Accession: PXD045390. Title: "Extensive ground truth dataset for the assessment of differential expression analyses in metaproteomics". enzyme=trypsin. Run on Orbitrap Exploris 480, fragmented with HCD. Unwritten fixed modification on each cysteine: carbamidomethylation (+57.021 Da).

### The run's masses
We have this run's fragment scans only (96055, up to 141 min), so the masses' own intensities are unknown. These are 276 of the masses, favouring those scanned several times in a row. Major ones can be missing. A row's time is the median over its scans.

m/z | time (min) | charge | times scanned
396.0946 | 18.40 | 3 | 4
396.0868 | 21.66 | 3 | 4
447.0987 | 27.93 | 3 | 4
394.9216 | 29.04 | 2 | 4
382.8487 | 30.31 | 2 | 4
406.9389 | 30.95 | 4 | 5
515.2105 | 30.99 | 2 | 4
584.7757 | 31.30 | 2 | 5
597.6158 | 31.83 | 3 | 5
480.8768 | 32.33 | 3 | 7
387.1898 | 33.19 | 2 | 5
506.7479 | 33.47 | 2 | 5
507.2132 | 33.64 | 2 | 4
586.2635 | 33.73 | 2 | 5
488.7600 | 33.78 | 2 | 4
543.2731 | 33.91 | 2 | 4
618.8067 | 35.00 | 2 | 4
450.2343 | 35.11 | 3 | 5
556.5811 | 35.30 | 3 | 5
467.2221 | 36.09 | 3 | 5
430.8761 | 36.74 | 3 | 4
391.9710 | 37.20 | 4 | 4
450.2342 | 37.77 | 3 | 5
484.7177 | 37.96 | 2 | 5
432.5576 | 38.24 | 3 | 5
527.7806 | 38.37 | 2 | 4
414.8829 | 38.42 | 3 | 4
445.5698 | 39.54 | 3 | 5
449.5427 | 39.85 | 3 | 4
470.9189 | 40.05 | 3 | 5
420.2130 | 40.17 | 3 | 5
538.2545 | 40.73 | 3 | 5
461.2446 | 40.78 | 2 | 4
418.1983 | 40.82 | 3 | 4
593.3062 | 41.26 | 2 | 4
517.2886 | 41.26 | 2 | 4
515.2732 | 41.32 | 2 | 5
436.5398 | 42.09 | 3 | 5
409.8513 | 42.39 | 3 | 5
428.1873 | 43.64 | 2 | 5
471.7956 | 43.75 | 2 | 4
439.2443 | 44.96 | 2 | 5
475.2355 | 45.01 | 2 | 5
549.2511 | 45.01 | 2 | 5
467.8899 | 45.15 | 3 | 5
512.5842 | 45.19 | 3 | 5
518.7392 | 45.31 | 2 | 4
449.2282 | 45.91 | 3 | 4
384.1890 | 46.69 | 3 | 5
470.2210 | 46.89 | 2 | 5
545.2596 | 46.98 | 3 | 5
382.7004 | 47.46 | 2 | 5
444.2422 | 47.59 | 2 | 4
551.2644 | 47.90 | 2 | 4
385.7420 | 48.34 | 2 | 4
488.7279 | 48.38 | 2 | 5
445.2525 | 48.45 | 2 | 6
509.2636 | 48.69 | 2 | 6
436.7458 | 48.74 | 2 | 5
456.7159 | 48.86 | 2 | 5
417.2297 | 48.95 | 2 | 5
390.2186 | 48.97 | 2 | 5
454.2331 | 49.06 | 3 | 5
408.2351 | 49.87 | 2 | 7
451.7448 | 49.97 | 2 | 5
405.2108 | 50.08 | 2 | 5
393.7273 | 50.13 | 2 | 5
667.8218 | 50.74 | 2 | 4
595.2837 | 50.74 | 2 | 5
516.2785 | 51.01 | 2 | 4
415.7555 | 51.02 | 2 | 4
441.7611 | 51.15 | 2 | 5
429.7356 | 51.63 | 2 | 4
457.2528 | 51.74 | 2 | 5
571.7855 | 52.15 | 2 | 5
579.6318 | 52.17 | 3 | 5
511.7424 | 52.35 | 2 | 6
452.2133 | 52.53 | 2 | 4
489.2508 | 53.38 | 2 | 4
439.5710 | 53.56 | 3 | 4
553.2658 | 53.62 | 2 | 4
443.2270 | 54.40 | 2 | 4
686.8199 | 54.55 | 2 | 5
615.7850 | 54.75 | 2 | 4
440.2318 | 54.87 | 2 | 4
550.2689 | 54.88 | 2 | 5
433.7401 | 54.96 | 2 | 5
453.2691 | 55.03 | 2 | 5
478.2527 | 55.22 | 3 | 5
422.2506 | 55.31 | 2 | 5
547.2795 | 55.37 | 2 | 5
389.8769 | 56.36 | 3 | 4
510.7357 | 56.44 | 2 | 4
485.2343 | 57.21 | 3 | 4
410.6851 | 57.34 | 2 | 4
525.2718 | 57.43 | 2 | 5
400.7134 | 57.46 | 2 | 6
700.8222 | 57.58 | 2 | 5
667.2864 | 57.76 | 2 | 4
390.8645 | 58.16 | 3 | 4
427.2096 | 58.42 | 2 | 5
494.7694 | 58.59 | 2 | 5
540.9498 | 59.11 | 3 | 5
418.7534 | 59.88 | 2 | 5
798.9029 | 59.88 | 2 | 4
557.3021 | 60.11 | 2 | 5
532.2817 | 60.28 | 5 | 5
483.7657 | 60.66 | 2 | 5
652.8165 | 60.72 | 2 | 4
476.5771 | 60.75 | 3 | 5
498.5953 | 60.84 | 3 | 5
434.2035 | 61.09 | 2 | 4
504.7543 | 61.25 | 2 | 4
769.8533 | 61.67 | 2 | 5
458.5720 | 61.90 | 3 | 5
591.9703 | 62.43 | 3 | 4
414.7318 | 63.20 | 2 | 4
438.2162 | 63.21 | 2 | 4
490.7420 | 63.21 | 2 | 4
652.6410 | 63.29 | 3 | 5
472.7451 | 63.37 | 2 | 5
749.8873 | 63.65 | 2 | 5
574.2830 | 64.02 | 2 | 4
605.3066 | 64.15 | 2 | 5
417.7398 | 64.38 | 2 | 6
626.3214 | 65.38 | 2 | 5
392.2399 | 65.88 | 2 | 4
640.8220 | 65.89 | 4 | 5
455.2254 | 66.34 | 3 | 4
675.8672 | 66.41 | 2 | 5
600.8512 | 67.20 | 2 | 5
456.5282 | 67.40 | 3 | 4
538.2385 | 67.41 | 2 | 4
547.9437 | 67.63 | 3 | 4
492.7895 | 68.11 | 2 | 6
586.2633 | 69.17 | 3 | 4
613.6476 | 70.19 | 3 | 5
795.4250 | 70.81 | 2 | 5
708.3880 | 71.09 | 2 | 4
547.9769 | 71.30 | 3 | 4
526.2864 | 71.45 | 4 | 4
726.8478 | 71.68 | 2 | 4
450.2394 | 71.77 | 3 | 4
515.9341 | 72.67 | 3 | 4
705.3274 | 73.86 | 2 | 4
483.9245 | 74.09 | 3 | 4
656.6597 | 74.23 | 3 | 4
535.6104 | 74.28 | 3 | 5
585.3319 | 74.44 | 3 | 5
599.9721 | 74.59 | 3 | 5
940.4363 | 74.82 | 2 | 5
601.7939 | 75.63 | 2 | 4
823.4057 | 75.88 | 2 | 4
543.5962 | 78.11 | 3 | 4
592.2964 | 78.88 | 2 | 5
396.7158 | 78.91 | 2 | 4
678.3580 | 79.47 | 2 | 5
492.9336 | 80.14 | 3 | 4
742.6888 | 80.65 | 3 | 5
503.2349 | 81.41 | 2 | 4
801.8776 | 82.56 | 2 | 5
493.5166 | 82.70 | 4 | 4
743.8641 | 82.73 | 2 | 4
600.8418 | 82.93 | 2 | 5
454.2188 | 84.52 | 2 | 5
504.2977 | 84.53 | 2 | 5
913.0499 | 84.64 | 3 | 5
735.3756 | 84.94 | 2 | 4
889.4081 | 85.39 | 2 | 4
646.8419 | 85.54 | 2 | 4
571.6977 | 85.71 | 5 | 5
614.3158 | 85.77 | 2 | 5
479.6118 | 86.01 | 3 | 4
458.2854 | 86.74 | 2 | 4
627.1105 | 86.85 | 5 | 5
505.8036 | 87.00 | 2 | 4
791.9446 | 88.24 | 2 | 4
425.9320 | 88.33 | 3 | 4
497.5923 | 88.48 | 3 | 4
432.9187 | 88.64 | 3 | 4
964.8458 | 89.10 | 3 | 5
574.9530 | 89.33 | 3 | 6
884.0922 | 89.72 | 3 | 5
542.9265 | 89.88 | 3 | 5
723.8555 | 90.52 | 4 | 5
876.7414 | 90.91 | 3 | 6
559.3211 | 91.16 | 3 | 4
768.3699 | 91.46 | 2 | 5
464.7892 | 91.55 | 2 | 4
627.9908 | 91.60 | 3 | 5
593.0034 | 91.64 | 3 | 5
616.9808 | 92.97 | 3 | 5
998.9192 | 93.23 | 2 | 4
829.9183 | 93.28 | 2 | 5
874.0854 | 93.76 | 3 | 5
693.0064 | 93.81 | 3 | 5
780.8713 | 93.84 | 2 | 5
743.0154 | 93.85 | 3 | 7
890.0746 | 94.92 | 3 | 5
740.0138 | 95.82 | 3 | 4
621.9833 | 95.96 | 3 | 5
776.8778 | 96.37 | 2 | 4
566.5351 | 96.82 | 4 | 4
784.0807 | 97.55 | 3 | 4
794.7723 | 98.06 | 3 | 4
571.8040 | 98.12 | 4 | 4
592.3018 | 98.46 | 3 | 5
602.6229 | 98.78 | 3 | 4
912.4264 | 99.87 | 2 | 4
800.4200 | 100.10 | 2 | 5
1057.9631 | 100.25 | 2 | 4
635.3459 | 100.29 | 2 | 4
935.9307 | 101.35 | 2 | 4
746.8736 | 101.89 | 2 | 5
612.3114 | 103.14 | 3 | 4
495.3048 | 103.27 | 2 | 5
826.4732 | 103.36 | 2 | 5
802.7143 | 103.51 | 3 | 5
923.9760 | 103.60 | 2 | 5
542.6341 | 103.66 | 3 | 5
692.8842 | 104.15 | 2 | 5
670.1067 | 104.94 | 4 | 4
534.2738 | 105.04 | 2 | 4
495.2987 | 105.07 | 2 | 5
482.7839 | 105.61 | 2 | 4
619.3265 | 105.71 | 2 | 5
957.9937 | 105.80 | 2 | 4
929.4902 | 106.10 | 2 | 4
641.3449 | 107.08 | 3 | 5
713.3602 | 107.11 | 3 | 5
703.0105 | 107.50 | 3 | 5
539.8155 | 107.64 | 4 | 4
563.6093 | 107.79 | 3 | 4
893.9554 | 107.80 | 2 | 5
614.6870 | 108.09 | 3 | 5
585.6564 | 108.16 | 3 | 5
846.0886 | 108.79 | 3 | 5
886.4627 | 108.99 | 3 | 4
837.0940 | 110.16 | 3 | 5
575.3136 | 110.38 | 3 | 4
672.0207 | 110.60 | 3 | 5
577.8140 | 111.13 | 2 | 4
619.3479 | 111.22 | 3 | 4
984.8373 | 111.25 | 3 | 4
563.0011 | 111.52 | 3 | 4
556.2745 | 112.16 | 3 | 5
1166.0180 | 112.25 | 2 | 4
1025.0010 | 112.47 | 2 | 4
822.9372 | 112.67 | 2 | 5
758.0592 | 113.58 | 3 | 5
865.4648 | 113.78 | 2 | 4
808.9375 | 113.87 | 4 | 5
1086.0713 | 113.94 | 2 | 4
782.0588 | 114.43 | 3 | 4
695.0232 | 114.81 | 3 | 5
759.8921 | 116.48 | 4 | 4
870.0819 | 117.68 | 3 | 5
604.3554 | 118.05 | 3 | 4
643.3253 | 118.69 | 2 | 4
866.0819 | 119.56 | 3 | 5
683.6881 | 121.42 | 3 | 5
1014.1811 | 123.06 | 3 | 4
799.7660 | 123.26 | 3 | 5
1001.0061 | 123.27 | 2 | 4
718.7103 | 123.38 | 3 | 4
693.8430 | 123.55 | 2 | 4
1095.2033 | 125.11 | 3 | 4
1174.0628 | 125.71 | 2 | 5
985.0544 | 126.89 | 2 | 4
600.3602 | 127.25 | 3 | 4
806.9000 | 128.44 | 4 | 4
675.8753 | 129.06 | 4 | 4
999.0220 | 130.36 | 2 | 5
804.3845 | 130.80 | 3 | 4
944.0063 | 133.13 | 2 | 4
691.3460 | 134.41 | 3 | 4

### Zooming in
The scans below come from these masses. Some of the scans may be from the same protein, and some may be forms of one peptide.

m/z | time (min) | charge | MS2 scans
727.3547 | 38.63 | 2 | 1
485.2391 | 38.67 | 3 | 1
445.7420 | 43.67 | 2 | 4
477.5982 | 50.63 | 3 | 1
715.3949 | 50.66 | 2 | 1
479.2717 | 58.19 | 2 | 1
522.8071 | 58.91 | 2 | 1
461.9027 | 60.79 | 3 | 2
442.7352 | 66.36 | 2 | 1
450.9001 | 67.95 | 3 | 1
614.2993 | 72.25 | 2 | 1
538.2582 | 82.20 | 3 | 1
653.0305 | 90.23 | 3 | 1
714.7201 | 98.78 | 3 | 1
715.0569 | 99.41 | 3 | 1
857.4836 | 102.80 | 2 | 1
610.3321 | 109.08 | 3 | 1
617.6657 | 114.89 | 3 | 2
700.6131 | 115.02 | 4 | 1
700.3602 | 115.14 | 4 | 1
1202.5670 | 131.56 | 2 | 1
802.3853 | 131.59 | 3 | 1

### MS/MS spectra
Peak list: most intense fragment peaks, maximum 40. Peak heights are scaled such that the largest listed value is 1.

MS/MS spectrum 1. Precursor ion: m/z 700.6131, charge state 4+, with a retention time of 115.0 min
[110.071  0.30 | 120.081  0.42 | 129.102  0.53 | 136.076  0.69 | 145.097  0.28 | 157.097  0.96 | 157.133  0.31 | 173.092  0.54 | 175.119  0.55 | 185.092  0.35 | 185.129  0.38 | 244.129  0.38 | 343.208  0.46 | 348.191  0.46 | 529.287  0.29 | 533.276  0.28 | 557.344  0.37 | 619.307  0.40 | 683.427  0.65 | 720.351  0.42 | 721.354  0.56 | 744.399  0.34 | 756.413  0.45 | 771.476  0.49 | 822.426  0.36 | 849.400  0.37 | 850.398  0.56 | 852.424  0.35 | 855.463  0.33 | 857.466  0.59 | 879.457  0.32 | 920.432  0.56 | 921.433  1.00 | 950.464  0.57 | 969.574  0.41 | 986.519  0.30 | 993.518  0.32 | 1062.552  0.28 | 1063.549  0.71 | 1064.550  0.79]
Fragment annotation: 175.119 (y1), 529.287 (y4), 756.413 (y7), 857.466 (y8), 986.519 (y9), 822.426 (y15^2), 157.097 (b2), 244.129 (b3), 129.102 (a2), 110.071 (H immonium)
Peptide: VGSPSDATVDILAHQLAHETGAVAWPR at M+1
Chance of being right: 0.80
Other contenders: VGSPSDATVDILAHQ(+0.98)LAHETGAVAWPR, 0.10
Source protein: Aminoglycoside phosphotransferase domain-containing protein (pRL90039, Q1M8K0, Rhizobium johnstonii)

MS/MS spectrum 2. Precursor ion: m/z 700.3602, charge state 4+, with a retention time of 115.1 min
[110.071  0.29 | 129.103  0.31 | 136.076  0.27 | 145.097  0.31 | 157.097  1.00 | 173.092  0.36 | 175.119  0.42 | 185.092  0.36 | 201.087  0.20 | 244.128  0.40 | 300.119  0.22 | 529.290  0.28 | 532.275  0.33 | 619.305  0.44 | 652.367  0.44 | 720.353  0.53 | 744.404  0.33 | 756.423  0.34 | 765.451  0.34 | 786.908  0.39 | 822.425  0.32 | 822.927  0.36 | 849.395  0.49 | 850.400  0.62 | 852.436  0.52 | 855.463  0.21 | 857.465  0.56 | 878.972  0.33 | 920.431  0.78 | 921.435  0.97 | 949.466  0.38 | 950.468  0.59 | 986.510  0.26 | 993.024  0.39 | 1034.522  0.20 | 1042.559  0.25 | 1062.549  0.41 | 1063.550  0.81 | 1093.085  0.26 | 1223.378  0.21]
Fragment annotation: 175.119 (y1), 529.290 (y4), 756.423 (y7), 857.465 (y8), 986.510 (y9), 786.908 (y14^2), 822.425 (y15^2), 878.972 (y16^2), 993.024 (y18^2), 1042.559 (y19^2), 1093.085 (y20^2), 852.436 (y24^3), 157.097 (b2), 244.128 (b3), 129.103 (a2), 300.119 (PSD internal), 110.071 (H immonium), 822.927 (y15^2 isotope)
Peptide: VGSPSDATVDILAHQLAHETGAVAWPR
Chance of being right: 0.99
Source protein: Aminoglycoside phosphotransferase domain-containing protein (pRL90039, Q1M8K0, Rhizobium johnstonii)

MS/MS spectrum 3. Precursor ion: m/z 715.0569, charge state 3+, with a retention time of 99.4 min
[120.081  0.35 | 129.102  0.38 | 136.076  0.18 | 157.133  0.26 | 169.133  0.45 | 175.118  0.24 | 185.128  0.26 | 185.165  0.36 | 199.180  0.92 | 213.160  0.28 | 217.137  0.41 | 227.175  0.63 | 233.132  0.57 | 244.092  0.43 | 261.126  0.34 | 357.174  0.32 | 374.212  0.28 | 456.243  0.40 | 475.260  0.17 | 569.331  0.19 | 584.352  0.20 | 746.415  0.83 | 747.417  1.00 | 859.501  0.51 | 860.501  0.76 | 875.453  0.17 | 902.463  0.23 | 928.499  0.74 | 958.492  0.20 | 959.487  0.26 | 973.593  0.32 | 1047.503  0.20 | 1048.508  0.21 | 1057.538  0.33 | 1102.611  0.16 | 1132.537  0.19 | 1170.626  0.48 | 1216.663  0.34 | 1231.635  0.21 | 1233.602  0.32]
Fragment annotation: 175.118 (y1), 1231.635 (y11), 958.492 (y19^2), 227.175 (b2), 199.180 (a2), 120.081 (F immonium)
Peptide: LILAEGGSAVADAVFDKPVNR at M+1
Chance of being right: 0.35
Source protein: Aminoglycoside phosphotransferase domain-containing protein (pRL90039, Q1M8K0, Rhizobium johnstonii), if the peptide is right

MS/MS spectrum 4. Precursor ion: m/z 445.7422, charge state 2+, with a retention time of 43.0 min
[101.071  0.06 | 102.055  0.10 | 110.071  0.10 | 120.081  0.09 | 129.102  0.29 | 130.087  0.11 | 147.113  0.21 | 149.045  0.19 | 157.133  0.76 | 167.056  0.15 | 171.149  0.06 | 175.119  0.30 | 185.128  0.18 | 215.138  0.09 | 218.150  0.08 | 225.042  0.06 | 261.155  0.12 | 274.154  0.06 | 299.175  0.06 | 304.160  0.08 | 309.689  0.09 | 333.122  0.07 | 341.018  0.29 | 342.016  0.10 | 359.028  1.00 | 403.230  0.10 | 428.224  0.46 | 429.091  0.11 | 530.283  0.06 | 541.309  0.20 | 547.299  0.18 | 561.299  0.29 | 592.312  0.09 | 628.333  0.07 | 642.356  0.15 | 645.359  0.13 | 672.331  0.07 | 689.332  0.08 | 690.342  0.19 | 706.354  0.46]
Fragment annotation: 147.113 (y1), 261.155 (y2), 592.312 (y5), 706.354 (y6), 185.128 (b2), 129.102 (y1-H2O), 130.087 (y1-NH3), 642.356 (y6-CH4SO), 689.332 (y6-NH3), 157.133 (a2), 333.122 (NM(+15.99)A internal)
Peptide: ALNM(+15.99)AINK
Chance of being right: 0.80
Source protein: Dipeptide binding component of ABC transporter (dppA, Q1ML81, Rhizobium johnstonii), if the peptide is right
Likely interfering peptide: RKFDVEGTVER/3 at m/z 445.91, with 175.119 (y1), 304.160 (y2), 403.230 (y3), 547.299 (b4), 561.299 (y5), 690.342 (y6)

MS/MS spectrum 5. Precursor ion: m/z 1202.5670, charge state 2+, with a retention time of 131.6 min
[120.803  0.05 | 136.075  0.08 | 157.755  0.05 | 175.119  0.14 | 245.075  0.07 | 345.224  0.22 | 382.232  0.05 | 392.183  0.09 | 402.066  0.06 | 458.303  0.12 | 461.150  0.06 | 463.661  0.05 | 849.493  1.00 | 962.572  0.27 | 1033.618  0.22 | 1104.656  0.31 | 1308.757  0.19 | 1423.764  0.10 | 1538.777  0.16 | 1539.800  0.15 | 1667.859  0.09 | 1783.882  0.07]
Fragment annotation: 175.119 (y1), 345.224 (y3), 458.303 (y4), 849.493 (y7), 962.572 (y8), 1033.618 (y9), 1104.656 (y10), 1308.757 (y12), 1423.764 (y13), 1538.777 (y14), 1667.859 (y15), 392.183 (b3), 245.075 (DE internal), 461.150 (DETD internal), 136.075 (Y immonium)
Peptide: YLDETDEDDGFAALPFFIAVR
Chance of being right: 0.99
Source protein: Aminoglycoside phosphotransferase domain-containing protein (pRL90039, Q1M8K0, Rhizobium johnstonii)

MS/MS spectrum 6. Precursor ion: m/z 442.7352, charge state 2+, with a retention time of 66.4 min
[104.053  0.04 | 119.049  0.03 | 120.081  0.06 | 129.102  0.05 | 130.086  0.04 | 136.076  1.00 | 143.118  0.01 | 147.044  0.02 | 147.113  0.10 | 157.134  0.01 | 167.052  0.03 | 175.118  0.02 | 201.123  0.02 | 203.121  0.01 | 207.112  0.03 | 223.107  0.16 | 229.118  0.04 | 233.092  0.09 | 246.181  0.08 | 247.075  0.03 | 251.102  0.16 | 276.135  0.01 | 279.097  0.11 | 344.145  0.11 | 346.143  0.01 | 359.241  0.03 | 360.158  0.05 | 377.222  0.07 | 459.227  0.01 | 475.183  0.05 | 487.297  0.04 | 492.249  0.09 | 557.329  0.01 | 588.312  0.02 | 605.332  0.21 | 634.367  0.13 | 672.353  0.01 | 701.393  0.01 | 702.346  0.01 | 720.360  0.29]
Fragment annotation: 175.118 (y1), 359.241 (y3), 487.297 (y4), 634.367 (y5), 251.102 (b2), 233.092 (b2-H2O), 223.107 (a2), 276.135 (FQ internal), 120.081 (F immonium), 136.076 (Y immonium)
Peptide: SYFQLAR
Chance of being right: 0.98
Source protein: Aminoglycoside phosphotransferase domain-containing protein (pRL90039, Q1M8K0, Rhizobium johnstonii)
Likely interfering peptide: YDIDMVK/2 at m/z 442.21, with 147.113 (y1), 246.181 (y2), 279.097 (b2), 377.222 (y3), 492.249 (y4), 605.332 (y5), 720.360 (y6)

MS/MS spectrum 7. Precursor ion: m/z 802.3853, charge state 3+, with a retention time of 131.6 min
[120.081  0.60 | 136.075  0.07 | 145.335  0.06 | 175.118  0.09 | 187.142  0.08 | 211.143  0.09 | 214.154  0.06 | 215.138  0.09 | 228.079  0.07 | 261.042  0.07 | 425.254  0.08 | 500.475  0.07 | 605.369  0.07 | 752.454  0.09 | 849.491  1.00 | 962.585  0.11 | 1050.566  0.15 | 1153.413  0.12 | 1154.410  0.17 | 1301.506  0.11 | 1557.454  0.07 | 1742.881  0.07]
Fragment annotation: 175.118 (y1), 605.369 (y5), 752.454 (y6), 849.491 (y7), 425.254 (y7^2), 962.585 (y8), 1153.413 (b10), 211.143 (LP internal), 120.081 (F immonium), 136.075 (Y immonium), 1154.410 (b10 isotope)
Peptide: YLDETDEDDGFAALPFFIAVR at M+1
Chance of being right: 0.90
Source protein: Aminoglycoside phosphotransferase domain-containing protein (pRL90039, Q1M8K0, Rhizobium johnstonii)

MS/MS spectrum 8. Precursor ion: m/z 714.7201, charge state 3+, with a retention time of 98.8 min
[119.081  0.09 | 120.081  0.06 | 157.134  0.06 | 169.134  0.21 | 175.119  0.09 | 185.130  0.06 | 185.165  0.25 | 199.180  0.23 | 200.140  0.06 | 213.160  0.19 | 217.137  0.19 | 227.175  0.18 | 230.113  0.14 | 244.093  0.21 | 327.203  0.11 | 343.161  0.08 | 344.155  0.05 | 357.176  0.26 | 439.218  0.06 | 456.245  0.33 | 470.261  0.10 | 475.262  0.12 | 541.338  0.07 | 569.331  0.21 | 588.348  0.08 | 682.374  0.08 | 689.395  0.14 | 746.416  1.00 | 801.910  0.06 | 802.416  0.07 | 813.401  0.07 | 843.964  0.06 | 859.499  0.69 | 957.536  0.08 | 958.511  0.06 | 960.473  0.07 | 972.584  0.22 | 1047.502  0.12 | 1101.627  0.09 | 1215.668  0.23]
Fragment annotation: 175.119 (y1), 801.910 (y16^2), 958.511 (y19^2), 227.175 (b2), 199.180 (a2), 120.081 (F immonium), 802.416 (y16^2 isotope)
Peptide: LILAEGGSAVADAVFDKPVNR
Chance of being right: 0.60
Other contenders: DLGLGVPMMRAIDKGLVNSR, 0.15
Source protein: Aminoglycoside phosphotransferase domain-containing protein (pRL90039, Q1M8K0, Rhizobium johnstonii), if the peptide is right
Likely interfering peptide: IVNELIGTISNVR/2 at m/z 714.41, with 213.160 (b2), 327.203 (b3), 456.245 (b4), 475.262 (y4), 569.331 (b5), 588.348 (y5), 689.395 (y6), 746.416 (y7), 859.499 (y8), 972.584 (y9), 1101.627 (y10), 1215.668 (y11)

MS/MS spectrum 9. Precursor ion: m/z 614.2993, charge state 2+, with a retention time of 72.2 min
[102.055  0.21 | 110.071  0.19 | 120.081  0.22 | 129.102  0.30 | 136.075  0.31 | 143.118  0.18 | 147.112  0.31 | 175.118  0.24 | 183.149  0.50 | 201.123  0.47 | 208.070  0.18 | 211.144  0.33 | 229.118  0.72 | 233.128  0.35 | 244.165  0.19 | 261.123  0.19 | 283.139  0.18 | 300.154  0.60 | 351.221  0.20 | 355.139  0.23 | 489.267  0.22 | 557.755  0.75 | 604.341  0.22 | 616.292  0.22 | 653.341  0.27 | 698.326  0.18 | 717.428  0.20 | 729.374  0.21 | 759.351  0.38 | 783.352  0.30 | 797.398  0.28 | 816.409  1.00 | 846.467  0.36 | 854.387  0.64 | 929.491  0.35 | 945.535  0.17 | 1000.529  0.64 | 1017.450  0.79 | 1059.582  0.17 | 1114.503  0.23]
Fragment annotation: 147.112 (y1), 783.352 (y7), 854.387 (y8), 1017.450 (y9), 1114.503 (y10), 557.755 (y10^2), 211.144 (b2), 129.102 (y1-H2O), 183.149 (a2), 102.055 (E immonium), 120.081 (F immonium), 136.075 (Y immonium)
Peptide: LPYADFSSAEK
Chance of being right: 0.99
Source protein: Aminoglycoside phosphotransferase domain-containing protein (pRL90039, Q1M8K0, Rhizobium johnstonii)
Likely interfering peptide: VEAISLADDAPK/2 at m/z 614.82, with 229.118 (b2), 244.165 (y2), 300.154 (b3), 616.292 (y6), 729.374 (y7), 816.409 (y8), 929.491 (y9), 1000.529 (y10)

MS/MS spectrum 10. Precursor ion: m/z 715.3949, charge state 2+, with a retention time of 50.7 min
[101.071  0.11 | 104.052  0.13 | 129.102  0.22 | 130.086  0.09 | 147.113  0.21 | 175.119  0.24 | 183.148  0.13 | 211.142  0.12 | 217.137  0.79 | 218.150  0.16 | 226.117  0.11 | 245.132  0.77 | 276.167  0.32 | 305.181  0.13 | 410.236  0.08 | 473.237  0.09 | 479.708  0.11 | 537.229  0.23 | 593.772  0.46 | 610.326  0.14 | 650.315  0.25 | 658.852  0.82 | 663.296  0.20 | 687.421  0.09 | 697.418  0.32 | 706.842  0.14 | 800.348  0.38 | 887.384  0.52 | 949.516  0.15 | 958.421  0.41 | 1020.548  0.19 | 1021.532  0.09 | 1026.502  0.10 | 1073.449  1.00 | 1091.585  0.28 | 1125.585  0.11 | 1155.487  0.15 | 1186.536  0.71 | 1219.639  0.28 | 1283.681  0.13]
Fragment annotation: 147.113 (y1), 218.150 (y2), 305.181 (y3), 949.516 (y8), 1020.548 (y9), 1091.585 (y10), 1219.639 (y11), 610.326 (y11^2), 658.852 (y12^2), 211.142 (b2), 410.236 (b4), 1125.585 (b10), 1283.681 (b12), 129.102 (y1-H2O), 130.086 (y1-NH3), 183.148 (a2), 101.071 (Q immonium)
Peptide: LPQAAYRPEVSAK
Chance of being right: 0.99
Source protein: Aminoglycoside phosphotransferase domain-containing protein (pRL90039, Q1M8K0, Rhizobium johnstonii)
Likely interfering peptide: MLIDASHEEETR/2 at m/z 715.83, with 175.119 (y1), 245.132 (b2), 276.167 (y2), 663.296 (y5), 887.384 (y7), 958.421 (y8), 1073.449 (y9), 1186.536 (y10)

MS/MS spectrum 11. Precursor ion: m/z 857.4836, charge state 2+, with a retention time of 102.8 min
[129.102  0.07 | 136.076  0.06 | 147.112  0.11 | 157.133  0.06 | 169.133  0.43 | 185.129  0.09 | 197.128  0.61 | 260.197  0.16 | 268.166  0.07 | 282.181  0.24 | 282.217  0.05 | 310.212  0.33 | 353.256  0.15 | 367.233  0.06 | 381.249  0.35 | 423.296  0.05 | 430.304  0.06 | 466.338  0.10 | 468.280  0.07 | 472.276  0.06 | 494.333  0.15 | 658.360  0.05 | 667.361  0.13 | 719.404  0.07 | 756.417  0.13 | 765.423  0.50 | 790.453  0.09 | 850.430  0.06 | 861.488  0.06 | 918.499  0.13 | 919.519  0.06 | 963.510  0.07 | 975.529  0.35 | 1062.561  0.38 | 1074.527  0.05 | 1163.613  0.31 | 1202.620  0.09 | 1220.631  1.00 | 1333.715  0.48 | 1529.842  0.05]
Fragment annotation: 147.112 (y1), 260.197 (y2), 430.304 (y4), 719.404 (y7), 790.453 (y8), 861.488 (y9), 918.499 (y10), 975.529 (y11), 1062.561 (y12), 1163.613 (y13), 1220.631 (y14), 1333.715 (y15), 667.361 (y15^2), 1529.842 (y17), 765.423 (y17^2), 185.129 (b2), 282.181 (b3), 381.249 (b4), 494.333 (b5), 129.102 (y1-H2O), 1202.620 (y14-H2O), 658.360 (y15-H2O^2), 756.417 (y17-H2O^2), 157.133 (a2), 353.256 (a4), 466.338 (a5), 169.133 (PV-CO internal), 197.128 (PV internal), 268.166 (APV internal), 310.212 (PVI internal), 367.233 (PVIG internal), 468.280 (PVIGT internal)
Peptide: LAPVIGTSGGAASMAAVLK
Chance of being right: 0.99
Source protein: Aminoglycoside phosphotransferase domain-containing protein (pRL90039, Q1M8K0, Rhizobium johnstonii)

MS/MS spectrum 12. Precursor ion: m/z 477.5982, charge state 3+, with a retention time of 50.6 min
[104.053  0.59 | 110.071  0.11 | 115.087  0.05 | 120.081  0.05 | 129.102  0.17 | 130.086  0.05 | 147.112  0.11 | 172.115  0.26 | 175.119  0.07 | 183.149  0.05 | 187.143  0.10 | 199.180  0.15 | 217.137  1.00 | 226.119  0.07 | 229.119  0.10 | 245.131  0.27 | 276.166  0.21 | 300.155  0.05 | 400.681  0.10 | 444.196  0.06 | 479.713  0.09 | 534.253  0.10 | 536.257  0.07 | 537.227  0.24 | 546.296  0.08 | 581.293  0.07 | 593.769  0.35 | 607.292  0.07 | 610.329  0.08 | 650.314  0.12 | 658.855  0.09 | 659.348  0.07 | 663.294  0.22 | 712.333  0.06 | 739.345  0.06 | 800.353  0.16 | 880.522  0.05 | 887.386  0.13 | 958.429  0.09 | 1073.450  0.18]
Fragment annotation: 147.112 (y1), 546.296 (y10^2), 610.329 (y11^2), 658.855 (y12^2), 129.102 (y1-H2O), 130.086 (y1-NH3), 183.149 (a2)
Peptide: LPQAAYRPEVSAK at M+1
Chance of being right: 0.90
Source protein: Aminoglycoside phosphotransferase domain-containing protein (pRL90039, Q1M8K0, Rhizobium johnstonii)

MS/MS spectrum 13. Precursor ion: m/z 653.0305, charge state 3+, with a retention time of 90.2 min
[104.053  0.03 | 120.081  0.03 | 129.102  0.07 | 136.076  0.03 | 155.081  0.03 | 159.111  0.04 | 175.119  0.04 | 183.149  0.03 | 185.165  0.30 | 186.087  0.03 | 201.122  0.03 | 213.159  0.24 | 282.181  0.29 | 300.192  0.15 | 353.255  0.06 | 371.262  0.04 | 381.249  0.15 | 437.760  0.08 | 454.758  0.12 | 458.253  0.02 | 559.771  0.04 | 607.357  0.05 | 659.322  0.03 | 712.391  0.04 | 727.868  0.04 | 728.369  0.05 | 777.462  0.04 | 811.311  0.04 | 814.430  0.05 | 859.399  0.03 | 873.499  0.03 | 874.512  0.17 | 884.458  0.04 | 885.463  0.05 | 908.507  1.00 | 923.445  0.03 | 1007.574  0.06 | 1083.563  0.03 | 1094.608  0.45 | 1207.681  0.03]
Fragment annotation: 175.119 (y1), 607.357 (y5), 777.462 (y7), 874.512 (y8), 437.760 (y8^2), 814.430 (b7), 1083.563 (b10), 136.076 (Y immonium)
Peptide: KEVELNTPTAPGIYLGVR
Chance of being right: 0.90
Source protein: Aminoglycoside phosphotransferase domain-containing protein (pRL90039, Q1M8K0, Rhizobium johnstonii)
Likely interfering peptide: VLSVPVTYTSLK/2 at m/z 653.88, with 213.159 (b2), 300.192 (b3), 908.507 (y8), 1007.574 (y9), 1094.608 (y10)

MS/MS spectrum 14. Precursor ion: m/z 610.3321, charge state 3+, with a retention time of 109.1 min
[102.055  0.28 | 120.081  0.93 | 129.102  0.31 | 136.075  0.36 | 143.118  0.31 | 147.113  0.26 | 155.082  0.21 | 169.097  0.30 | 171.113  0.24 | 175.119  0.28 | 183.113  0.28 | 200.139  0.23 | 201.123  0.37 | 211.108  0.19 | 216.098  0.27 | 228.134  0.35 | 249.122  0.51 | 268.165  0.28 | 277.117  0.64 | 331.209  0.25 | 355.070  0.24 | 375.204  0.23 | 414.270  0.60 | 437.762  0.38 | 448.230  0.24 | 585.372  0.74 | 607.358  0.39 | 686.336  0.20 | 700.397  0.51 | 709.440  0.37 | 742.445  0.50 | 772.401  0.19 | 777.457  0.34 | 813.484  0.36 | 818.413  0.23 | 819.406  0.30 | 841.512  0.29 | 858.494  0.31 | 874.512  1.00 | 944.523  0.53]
Against scan 13, the neutral mass is about 128.10 Da lighter. Shared peaks include scan 13's y1, y5, y7, y8 and y8^2. Moved by the same mass: scan 13's b7 to 686.336 (b6 here).
Fragment annotation: 175.119 (y1), 331.209 (y3), 607.358 (y5), 777.457 (y7), 874.512 (y8), 437.762 (y8^2), 686.336 (b6), 211.108 (b2-H2O), 102.055 (a1), 201.123 (a2), 268.165 (PGI internal), 136.075 (Y immonium)
Peptide: EVELNTPTAPGIYLGVR
Chance of being right: 0.90
Source protein: Aminoglycoside phosphotransferase domain-containing protein (pRL90039, Q1M8K0, Rhizobium johnstonii)
Likely interfering peptide: INFLNTDPAVSQIPAVK/3 at m/z 609.67, with 147.113 (y1), 228.134 (b2), 375.204 (b3), 414.270 (y4), 742.445 (y7), 841.512 (y8)

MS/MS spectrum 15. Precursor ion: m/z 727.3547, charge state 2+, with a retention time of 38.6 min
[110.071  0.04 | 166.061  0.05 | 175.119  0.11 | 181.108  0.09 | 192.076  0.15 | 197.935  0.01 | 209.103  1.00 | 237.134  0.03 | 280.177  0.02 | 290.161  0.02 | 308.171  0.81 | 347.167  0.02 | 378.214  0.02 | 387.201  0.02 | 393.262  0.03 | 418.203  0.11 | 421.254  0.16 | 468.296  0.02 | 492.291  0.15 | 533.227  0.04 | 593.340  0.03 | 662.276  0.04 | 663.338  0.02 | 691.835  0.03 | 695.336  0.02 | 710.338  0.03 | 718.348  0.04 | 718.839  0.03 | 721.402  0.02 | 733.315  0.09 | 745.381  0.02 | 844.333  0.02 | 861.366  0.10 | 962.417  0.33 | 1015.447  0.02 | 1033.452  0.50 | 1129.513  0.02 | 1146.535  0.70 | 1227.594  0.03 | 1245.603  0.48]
Fragment annotation: 175.119 (y1), 347.167 (y3), 418.203 (y4), 533.227 (y5), 662.276 (y6), 733.315 (y7), 861.366 (y8), 962.417 (y9), 1033.452 (y10), 1146.535 (y11), 1245.603 (y12), 691.835 (y13^2), 209.103 (b2), 308.171 (b3), 421.254 (b4), 492.291 (b5), 593.340 (b6), 721.402 (b7), 1015.447 (y10-H2O), 1129.513 (y11-NH3), 1227.594 (y12-H2O), 290.161 (b3-H2O), 181.108 (a2), 280.177 (a3), 393.262 (a4), 718.348 (precursor-H2O^2), 718.839 (precursor-NH3^2), 237.134 (HV internal), 110.071 (H immonium)
Peptide: AHVIATQAEDAGDR
Chance of being right: 0.99
Source protein: Aminoglycoside phosphotransferase domain-containing protein (pRL90039, Q1M8K0, Rhizobium johnstonii)

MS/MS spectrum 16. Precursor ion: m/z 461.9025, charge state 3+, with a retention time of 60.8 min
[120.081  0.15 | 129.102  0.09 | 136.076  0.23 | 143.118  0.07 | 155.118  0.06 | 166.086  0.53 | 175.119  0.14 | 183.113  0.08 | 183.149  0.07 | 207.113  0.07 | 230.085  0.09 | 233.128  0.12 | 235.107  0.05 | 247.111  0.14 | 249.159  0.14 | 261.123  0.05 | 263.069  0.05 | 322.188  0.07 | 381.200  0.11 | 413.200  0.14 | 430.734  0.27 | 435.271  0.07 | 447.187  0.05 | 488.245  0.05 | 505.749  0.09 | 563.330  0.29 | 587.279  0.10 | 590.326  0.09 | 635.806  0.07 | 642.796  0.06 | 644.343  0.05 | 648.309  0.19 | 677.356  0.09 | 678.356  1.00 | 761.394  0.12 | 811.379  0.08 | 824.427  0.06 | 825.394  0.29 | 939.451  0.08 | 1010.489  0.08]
Against scan 9, this peptide measures about 156.10 Da heavier. Shifted by that mass, divided by the ion's charge: that scan's y7 to 939.451 (y8 here), y8 to 1010.489 (y9 here), y10^2 to 635.806 (y11^2 here).
Fragment annotation: 175.119 (y1), 590.326 (y5), 677.356 (y6), 824.427 (y7), 939.451 (y8), 1010.489 (y9), 505.749 (y9^2), 587.279 (y10^2), 635.806 (y11^2), 183.149 (a2), 447.187 (PYAD internal), 120.081 (F immonium), 136.076 (Y immonium)
Peptide: LPYADFSSAEKR
Chance of being right: 0.99
Source protein: Aminoglycoside phosphotransferase domain-containing protein (pRL90039, Q1M8K0, Rhizobium johnstonii)
Likely interfering peptide: VM(+15.99)DGALFR/2 at m/z 462.73, with 247.111 (b2), 322.188 (y2), 435.271 (y3), 563.330 (y5), 678.356 (y6), 825.394 (y7)

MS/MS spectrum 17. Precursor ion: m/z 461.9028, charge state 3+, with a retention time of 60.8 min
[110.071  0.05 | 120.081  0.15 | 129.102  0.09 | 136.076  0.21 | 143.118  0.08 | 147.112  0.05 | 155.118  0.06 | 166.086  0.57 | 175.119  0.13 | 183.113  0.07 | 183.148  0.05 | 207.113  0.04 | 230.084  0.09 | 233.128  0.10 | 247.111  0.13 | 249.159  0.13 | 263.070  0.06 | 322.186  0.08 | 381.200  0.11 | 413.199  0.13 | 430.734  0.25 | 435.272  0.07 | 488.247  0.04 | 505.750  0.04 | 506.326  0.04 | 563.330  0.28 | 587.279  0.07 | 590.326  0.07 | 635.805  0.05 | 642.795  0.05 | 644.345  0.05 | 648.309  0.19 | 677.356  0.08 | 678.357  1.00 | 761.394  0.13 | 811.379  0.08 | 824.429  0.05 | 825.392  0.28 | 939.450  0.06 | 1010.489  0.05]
The same precursor as scan 16 and at about the same time. Recurring here: that scan's y5, y6, y7, y8, y9, y9^2, y10^2 and y11^2.
Fragment annotation: 175.119 (y1), 590.326 (y5), 677.356 (y6), 824.429 (y7), 939.450 (y8), 1010.489 (y9), 505.750 (y9^2), 587.279 (y10^2), 635.805 (y11^2), 183.148 (a2), 120.081 (F immonium), 136.076 (Y immonium)
Peptide: LPYADFSSAEKR
Chance of being right: 0.99
Source protein: Aminoglycoside phosphotransferase domain-containing protein (pRL90039, Q1M8K0, Rhizobium johnstonii)
Likely interfering peptide: VM(+15.99)DGALFR/2 at m/z 462.73, with 247.111 (b2), 322.186 (y2), 435.272 (y3), 563.330 (y5), 678.357 (y6), 825.392 (y7)

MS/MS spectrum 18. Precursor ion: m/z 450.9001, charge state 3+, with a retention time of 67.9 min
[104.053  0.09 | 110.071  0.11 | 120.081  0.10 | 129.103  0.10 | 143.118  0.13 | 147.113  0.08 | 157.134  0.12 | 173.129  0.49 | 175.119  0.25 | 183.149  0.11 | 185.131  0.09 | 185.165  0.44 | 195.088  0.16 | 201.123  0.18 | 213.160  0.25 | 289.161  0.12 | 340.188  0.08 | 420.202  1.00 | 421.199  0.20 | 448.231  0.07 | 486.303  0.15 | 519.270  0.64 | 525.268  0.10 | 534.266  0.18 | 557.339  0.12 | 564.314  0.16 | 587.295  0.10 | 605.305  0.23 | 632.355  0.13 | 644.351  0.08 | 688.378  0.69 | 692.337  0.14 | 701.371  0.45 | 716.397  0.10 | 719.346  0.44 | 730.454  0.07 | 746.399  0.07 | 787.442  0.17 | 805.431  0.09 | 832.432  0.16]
Fragment annotation: 175.119 (y1), 289.161 (y2), 420.202 (y3), 519.270 (y4), 632.355 (y5), 746.399 (y6), 195.088 (b2), 534.266 (b5), 605.305 (b6), 719.346 (b7), 832.432 (b8), 587.295 (b6-H2O), 185.165 (LV-CO internal), 213.160 (LV internal), 340.188 (PEL internal), 525.268 (PELAN internal), 104.053 (M immonium), 110.071 (H immonium)
Peptide: GHPELANLVMNR
Chance of being right: 0.90
Source protein: Aminoglycoside phosphotransferase domain-containing protein (pRL90039, Q1M8K0, Rhizobium johnstonii)

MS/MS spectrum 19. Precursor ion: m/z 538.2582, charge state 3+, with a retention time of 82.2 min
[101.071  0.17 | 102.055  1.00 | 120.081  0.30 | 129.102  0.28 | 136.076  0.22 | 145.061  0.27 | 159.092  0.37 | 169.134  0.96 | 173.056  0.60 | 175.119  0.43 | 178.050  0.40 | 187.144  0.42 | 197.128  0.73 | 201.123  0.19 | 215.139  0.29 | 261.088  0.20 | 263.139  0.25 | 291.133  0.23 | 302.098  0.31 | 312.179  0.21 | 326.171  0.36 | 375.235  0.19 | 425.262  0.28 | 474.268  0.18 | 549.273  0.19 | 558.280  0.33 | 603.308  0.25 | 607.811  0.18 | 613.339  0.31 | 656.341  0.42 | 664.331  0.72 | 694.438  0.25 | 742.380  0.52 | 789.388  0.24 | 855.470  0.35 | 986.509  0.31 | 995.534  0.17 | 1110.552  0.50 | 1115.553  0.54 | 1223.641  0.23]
Fragment annotation: 175.119 (y1), 375.235 (y3), 613.339 (y5), 742.380 (y6), 855.470 (y7), 986.509 (y8), 1115.553 (y9), 558.280 (y9^2), 607.811 (y10^2), 656.341 (y11^2), 173.056 (b2), 302.098 (b3), 549.273 (y9-H2O^2), 145.061 (a2), 326.171 (EPV internal), 102.055 (E immonium)
Peptide: DGEPVEMIETHISR
Chance of being right: 0.99
Source protein: Aminoglycoside phosphotransferase domain-containing protein (pRL90039, Q1M8K0, Rhizobium johnstonii)

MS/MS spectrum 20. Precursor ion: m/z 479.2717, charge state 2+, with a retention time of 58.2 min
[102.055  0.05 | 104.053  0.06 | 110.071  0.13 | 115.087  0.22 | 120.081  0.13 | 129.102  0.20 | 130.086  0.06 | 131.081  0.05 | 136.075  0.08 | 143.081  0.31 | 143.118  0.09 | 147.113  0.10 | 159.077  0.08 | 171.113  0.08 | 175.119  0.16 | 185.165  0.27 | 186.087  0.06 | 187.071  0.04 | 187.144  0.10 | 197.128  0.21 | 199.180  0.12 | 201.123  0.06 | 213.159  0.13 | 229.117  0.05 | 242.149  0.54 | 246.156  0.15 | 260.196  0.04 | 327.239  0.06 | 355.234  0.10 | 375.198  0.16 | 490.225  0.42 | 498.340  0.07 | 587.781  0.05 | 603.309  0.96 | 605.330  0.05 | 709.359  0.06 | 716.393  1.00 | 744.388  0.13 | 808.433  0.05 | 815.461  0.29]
Fragment annotation: 175.119 (y1), 246.156 (y2), 375.198 (y3), 490.225 (y4), 603.309 (y5), 716.393 (y6), 815.461 (y7), 143.081 (b2), 242.149 (b3), 355.234 (b4), 115.087 (a2), 327.239 (a4), 143.118 (AV-CO internal), 171.113 (AV internal), 185.165 (VL-CO internal), 201.123 (ID-CO internal), 213.159 (VL internal), 229.117 (ID internal), 102.055 (E immonium)
Peptide: AAVLIDEAR
Chance of being right: 0.99
Source protein: Aminoglycoside phosphotransferase domain-containing protein (pRL90039, Q1M8K0, Rhizobium johnstonii)

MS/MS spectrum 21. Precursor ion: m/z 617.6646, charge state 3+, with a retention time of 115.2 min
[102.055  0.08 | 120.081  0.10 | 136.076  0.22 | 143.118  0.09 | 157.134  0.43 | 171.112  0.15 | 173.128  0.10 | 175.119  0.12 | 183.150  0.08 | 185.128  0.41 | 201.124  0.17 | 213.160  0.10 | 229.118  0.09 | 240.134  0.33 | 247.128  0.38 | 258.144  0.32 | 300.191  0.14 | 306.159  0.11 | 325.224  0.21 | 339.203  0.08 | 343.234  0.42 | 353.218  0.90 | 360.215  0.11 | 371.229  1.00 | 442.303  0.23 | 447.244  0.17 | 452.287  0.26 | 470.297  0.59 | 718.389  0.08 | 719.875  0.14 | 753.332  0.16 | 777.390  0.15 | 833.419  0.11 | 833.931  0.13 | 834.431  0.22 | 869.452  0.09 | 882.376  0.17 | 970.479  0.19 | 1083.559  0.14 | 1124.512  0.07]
Fragment annotation: 175.119 (y1), 306.159 (y2), 718.389 (y6), 833.419 (y7), 970.479 (y8), 1083.559 (y9), 719.875 (y13^2), 777.390 (y14^2), 833.931 (y15^2), 869.452 (y16^2), 185.128 (b2), 157.134 (a2), 102.055 (E immonium), 834.431 (y15^2 isotope)
Peptide: LALDGQGILHDALVEMR
Chance of being right: 0.99
Source protein: Aminoglycoside phosphotransferase domain-containing protein (pRL90039, Q1M8K0, Rhizobium johnstonii)

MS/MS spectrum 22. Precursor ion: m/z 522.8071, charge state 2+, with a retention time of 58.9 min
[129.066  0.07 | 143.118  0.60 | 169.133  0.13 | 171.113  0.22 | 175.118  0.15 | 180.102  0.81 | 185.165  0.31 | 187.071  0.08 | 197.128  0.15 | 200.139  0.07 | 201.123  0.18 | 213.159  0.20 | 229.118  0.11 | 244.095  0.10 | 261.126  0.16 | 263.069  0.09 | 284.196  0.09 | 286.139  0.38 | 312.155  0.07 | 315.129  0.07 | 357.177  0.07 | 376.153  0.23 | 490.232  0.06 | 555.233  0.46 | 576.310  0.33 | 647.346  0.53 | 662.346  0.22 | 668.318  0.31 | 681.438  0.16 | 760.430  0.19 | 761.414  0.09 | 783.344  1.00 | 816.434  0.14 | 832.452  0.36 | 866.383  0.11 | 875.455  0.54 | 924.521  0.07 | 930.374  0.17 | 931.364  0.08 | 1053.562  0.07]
Fragment annotation: 662.346 (y8), 761.414 (y9), 832.452 (y10), 213.159 (b2), 284.196 (b3), 185.165 (a2)
Peptide: LVAVGGLSGSGK
Chance of being right: 0.70
Source protein: Aminoglycoside phosphotransferase domain-containing protein (pRL90039, Q1M8K0, Rhizobium johnstonii), if the peptide is right
Likely interfering peptide: LM(+15.99)DIGCYR/2 at m/z 522.23, with 175.118 (y1), 261.126 (b2), 376.153 (b3), 555.233 (y4), 668.318 (y5), 783.344 (y6), 930.374 (y7)

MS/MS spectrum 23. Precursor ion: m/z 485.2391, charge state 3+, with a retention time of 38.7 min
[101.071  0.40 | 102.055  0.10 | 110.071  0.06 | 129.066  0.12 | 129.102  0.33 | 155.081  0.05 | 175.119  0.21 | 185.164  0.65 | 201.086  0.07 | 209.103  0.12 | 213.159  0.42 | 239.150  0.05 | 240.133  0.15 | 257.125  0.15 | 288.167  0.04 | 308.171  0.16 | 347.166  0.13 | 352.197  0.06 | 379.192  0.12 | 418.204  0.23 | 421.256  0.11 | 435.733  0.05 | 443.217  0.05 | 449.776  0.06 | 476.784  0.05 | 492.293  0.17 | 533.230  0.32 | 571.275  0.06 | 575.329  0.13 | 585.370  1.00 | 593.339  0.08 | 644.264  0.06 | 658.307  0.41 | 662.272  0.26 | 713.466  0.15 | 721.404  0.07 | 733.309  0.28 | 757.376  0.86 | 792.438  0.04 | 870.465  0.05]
Same neutral mass as scan 15, in a different charge state and at about the same time. Shared peaks include scan 15's b6, b7, y1, y3, y4, y5, y6 and y7.
Fragment annotation: 175.119 (y1), 347.166 (y3), 418.204 (y4), 533.230 (y5), 662.272 (y6), 733.309 (y7), 209.103 (b2), 308.171 (b3), 421.256 (b4), 492.293 (b5), 593.339 (b6), 721.404 (b7), 792.438 (b8), 644.264 (y6-H2O), 575.329 (b6-H2O), 288.167 (b6-H2O^2), 352.197 (b7-H2O^2), 101.071 (Q immonium), 102.055 (E immonium), 110.071 (H immonium)
Peptide: AHVIATQAEDAGDR
Chance of being right: 0.99
Source protein: Aminoglycoside phosphotransferase domain-containing protein (pRL90039, Q1M8K0, Rhizobium johnstonii)

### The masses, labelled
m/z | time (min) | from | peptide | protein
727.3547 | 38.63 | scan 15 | AHVIATQAEDAGDR | Aminoglycoside phosphotransferase domain-containing protein (Q1M8K0)
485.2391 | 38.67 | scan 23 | AHVIATQAEDAGDR | Aminoglycoside phosphotransferase domain-containing protein (Q1M8K0)
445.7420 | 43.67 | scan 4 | ALNM(+15.99)AINK (uncertain) | dppA, if the peptide is right
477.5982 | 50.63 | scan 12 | LPQAAYRPEVSAK at M+1 | Aminoglycoside phosphotransferase domain-containing protein (Q1M8K0)
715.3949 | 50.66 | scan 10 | LPQAAYRPEVSAK | Aminoglycoside phosphotransferase domain-containing protein (Q1M8K0)
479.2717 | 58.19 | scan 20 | AAVLIDEAR | Aminoglycoside phosphotransferase domain-containing protein (Q1M8K0)
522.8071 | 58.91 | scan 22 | LVAVGGLSGSGK (uncertain) | Aminoglycoside phosphotransferase domain-containing protein (Q1M8K0), if the peptide is right
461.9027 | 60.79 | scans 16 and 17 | LPYADFSSAEKR | Aminoglycoside phosphotransferase domain-containing protein (Q1M8K0)
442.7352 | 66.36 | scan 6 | SYFQLAR | Aminoglycoside phosphotransferase domain-containing protein (Q1M8K0)
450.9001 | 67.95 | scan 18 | GHPELANLVMNR | Aminoglycoside phosphotransferase domain-containing protein (Q1M8K0)
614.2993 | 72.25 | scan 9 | LPYADFSSAEK | Aminoglycoside phosphotransferase domain-containing protein (Q1M8K0)
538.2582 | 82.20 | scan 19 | DGEPVEMIETHISR | Aminoglycoside phosphotransferase domain-containing protein (Q1M8K0)
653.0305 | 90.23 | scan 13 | KEVELNTPTAPGIYLGVR | Aminoglycoside phosphotransferase domain-containing protein (Q1M8K0)
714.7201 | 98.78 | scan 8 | LILAEGGSAVADAVFDKPVNR (uncertain) | Aminoglycoside phosphotransferase domain-containing protein (Q1M8K0), if the peptide is right
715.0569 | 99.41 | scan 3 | LILAEGGSAVADAVFDKPVNR at M+1 (only a guess) | Aminoglycoside phosphotransferase domain-containing protein (Q1M8K0), if the peptide is right
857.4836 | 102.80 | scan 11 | LAPVIGTSGGAASMAAVLK | Aminoglycoside phosphotransferase domain-containing protein (Q1M8K0)
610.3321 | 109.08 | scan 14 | EVELNTPTAPGIYLGVR | Aminoglycoside phosphotransferase domain-containing protein (Q1M8K0)
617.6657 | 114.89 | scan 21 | LALDGQGILHDALVEMR | Aminoglycoside phosphotransferase domain-containing protein (Q1M8K0)
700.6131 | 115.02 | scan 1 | VGSPSDATVDILAHQLAHETGAVAWPR at M+1 (uncertain) | Aminoglycoside phosphotransferase domain-containing protein (Q1M8K0)
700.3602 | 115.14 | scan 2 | VGSPSDATVDILAHQLAHETGAVAWPR | Aminoglycoside phosphotransferase domain-containing protein (Q1M8K0)
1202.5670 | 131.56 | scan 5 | YLDETDEDDGFAALPFFIAVR | Aminoglycoside phosphotransferase domain-containing protein (Q1M8K0)
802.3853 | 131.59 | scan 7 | YLDETDEDDGFAALPFFIAVR at M+1 | Aminoglycoside phosphotransferase domain-containing protein (Q1M8K0)

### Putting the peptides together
- Scans 1, 2, 5, 6, 7, 9, 10, 11, 12, 13, 14, 15, 16, 17, 18, 19, 20, 21 and 23: 14 peptides of Aminoglycoside phosphotransferase domain-containing protein (pRL90039, Q1M8K0, Rhizobium johnstonii). These scans cover residues 27-40, 57-68, 74-91, 101-117, 152-170, 265-297, 302-331, 390-402 and 467-493 of its 528 residues. Scans 3, 8 and 22 may belong here too.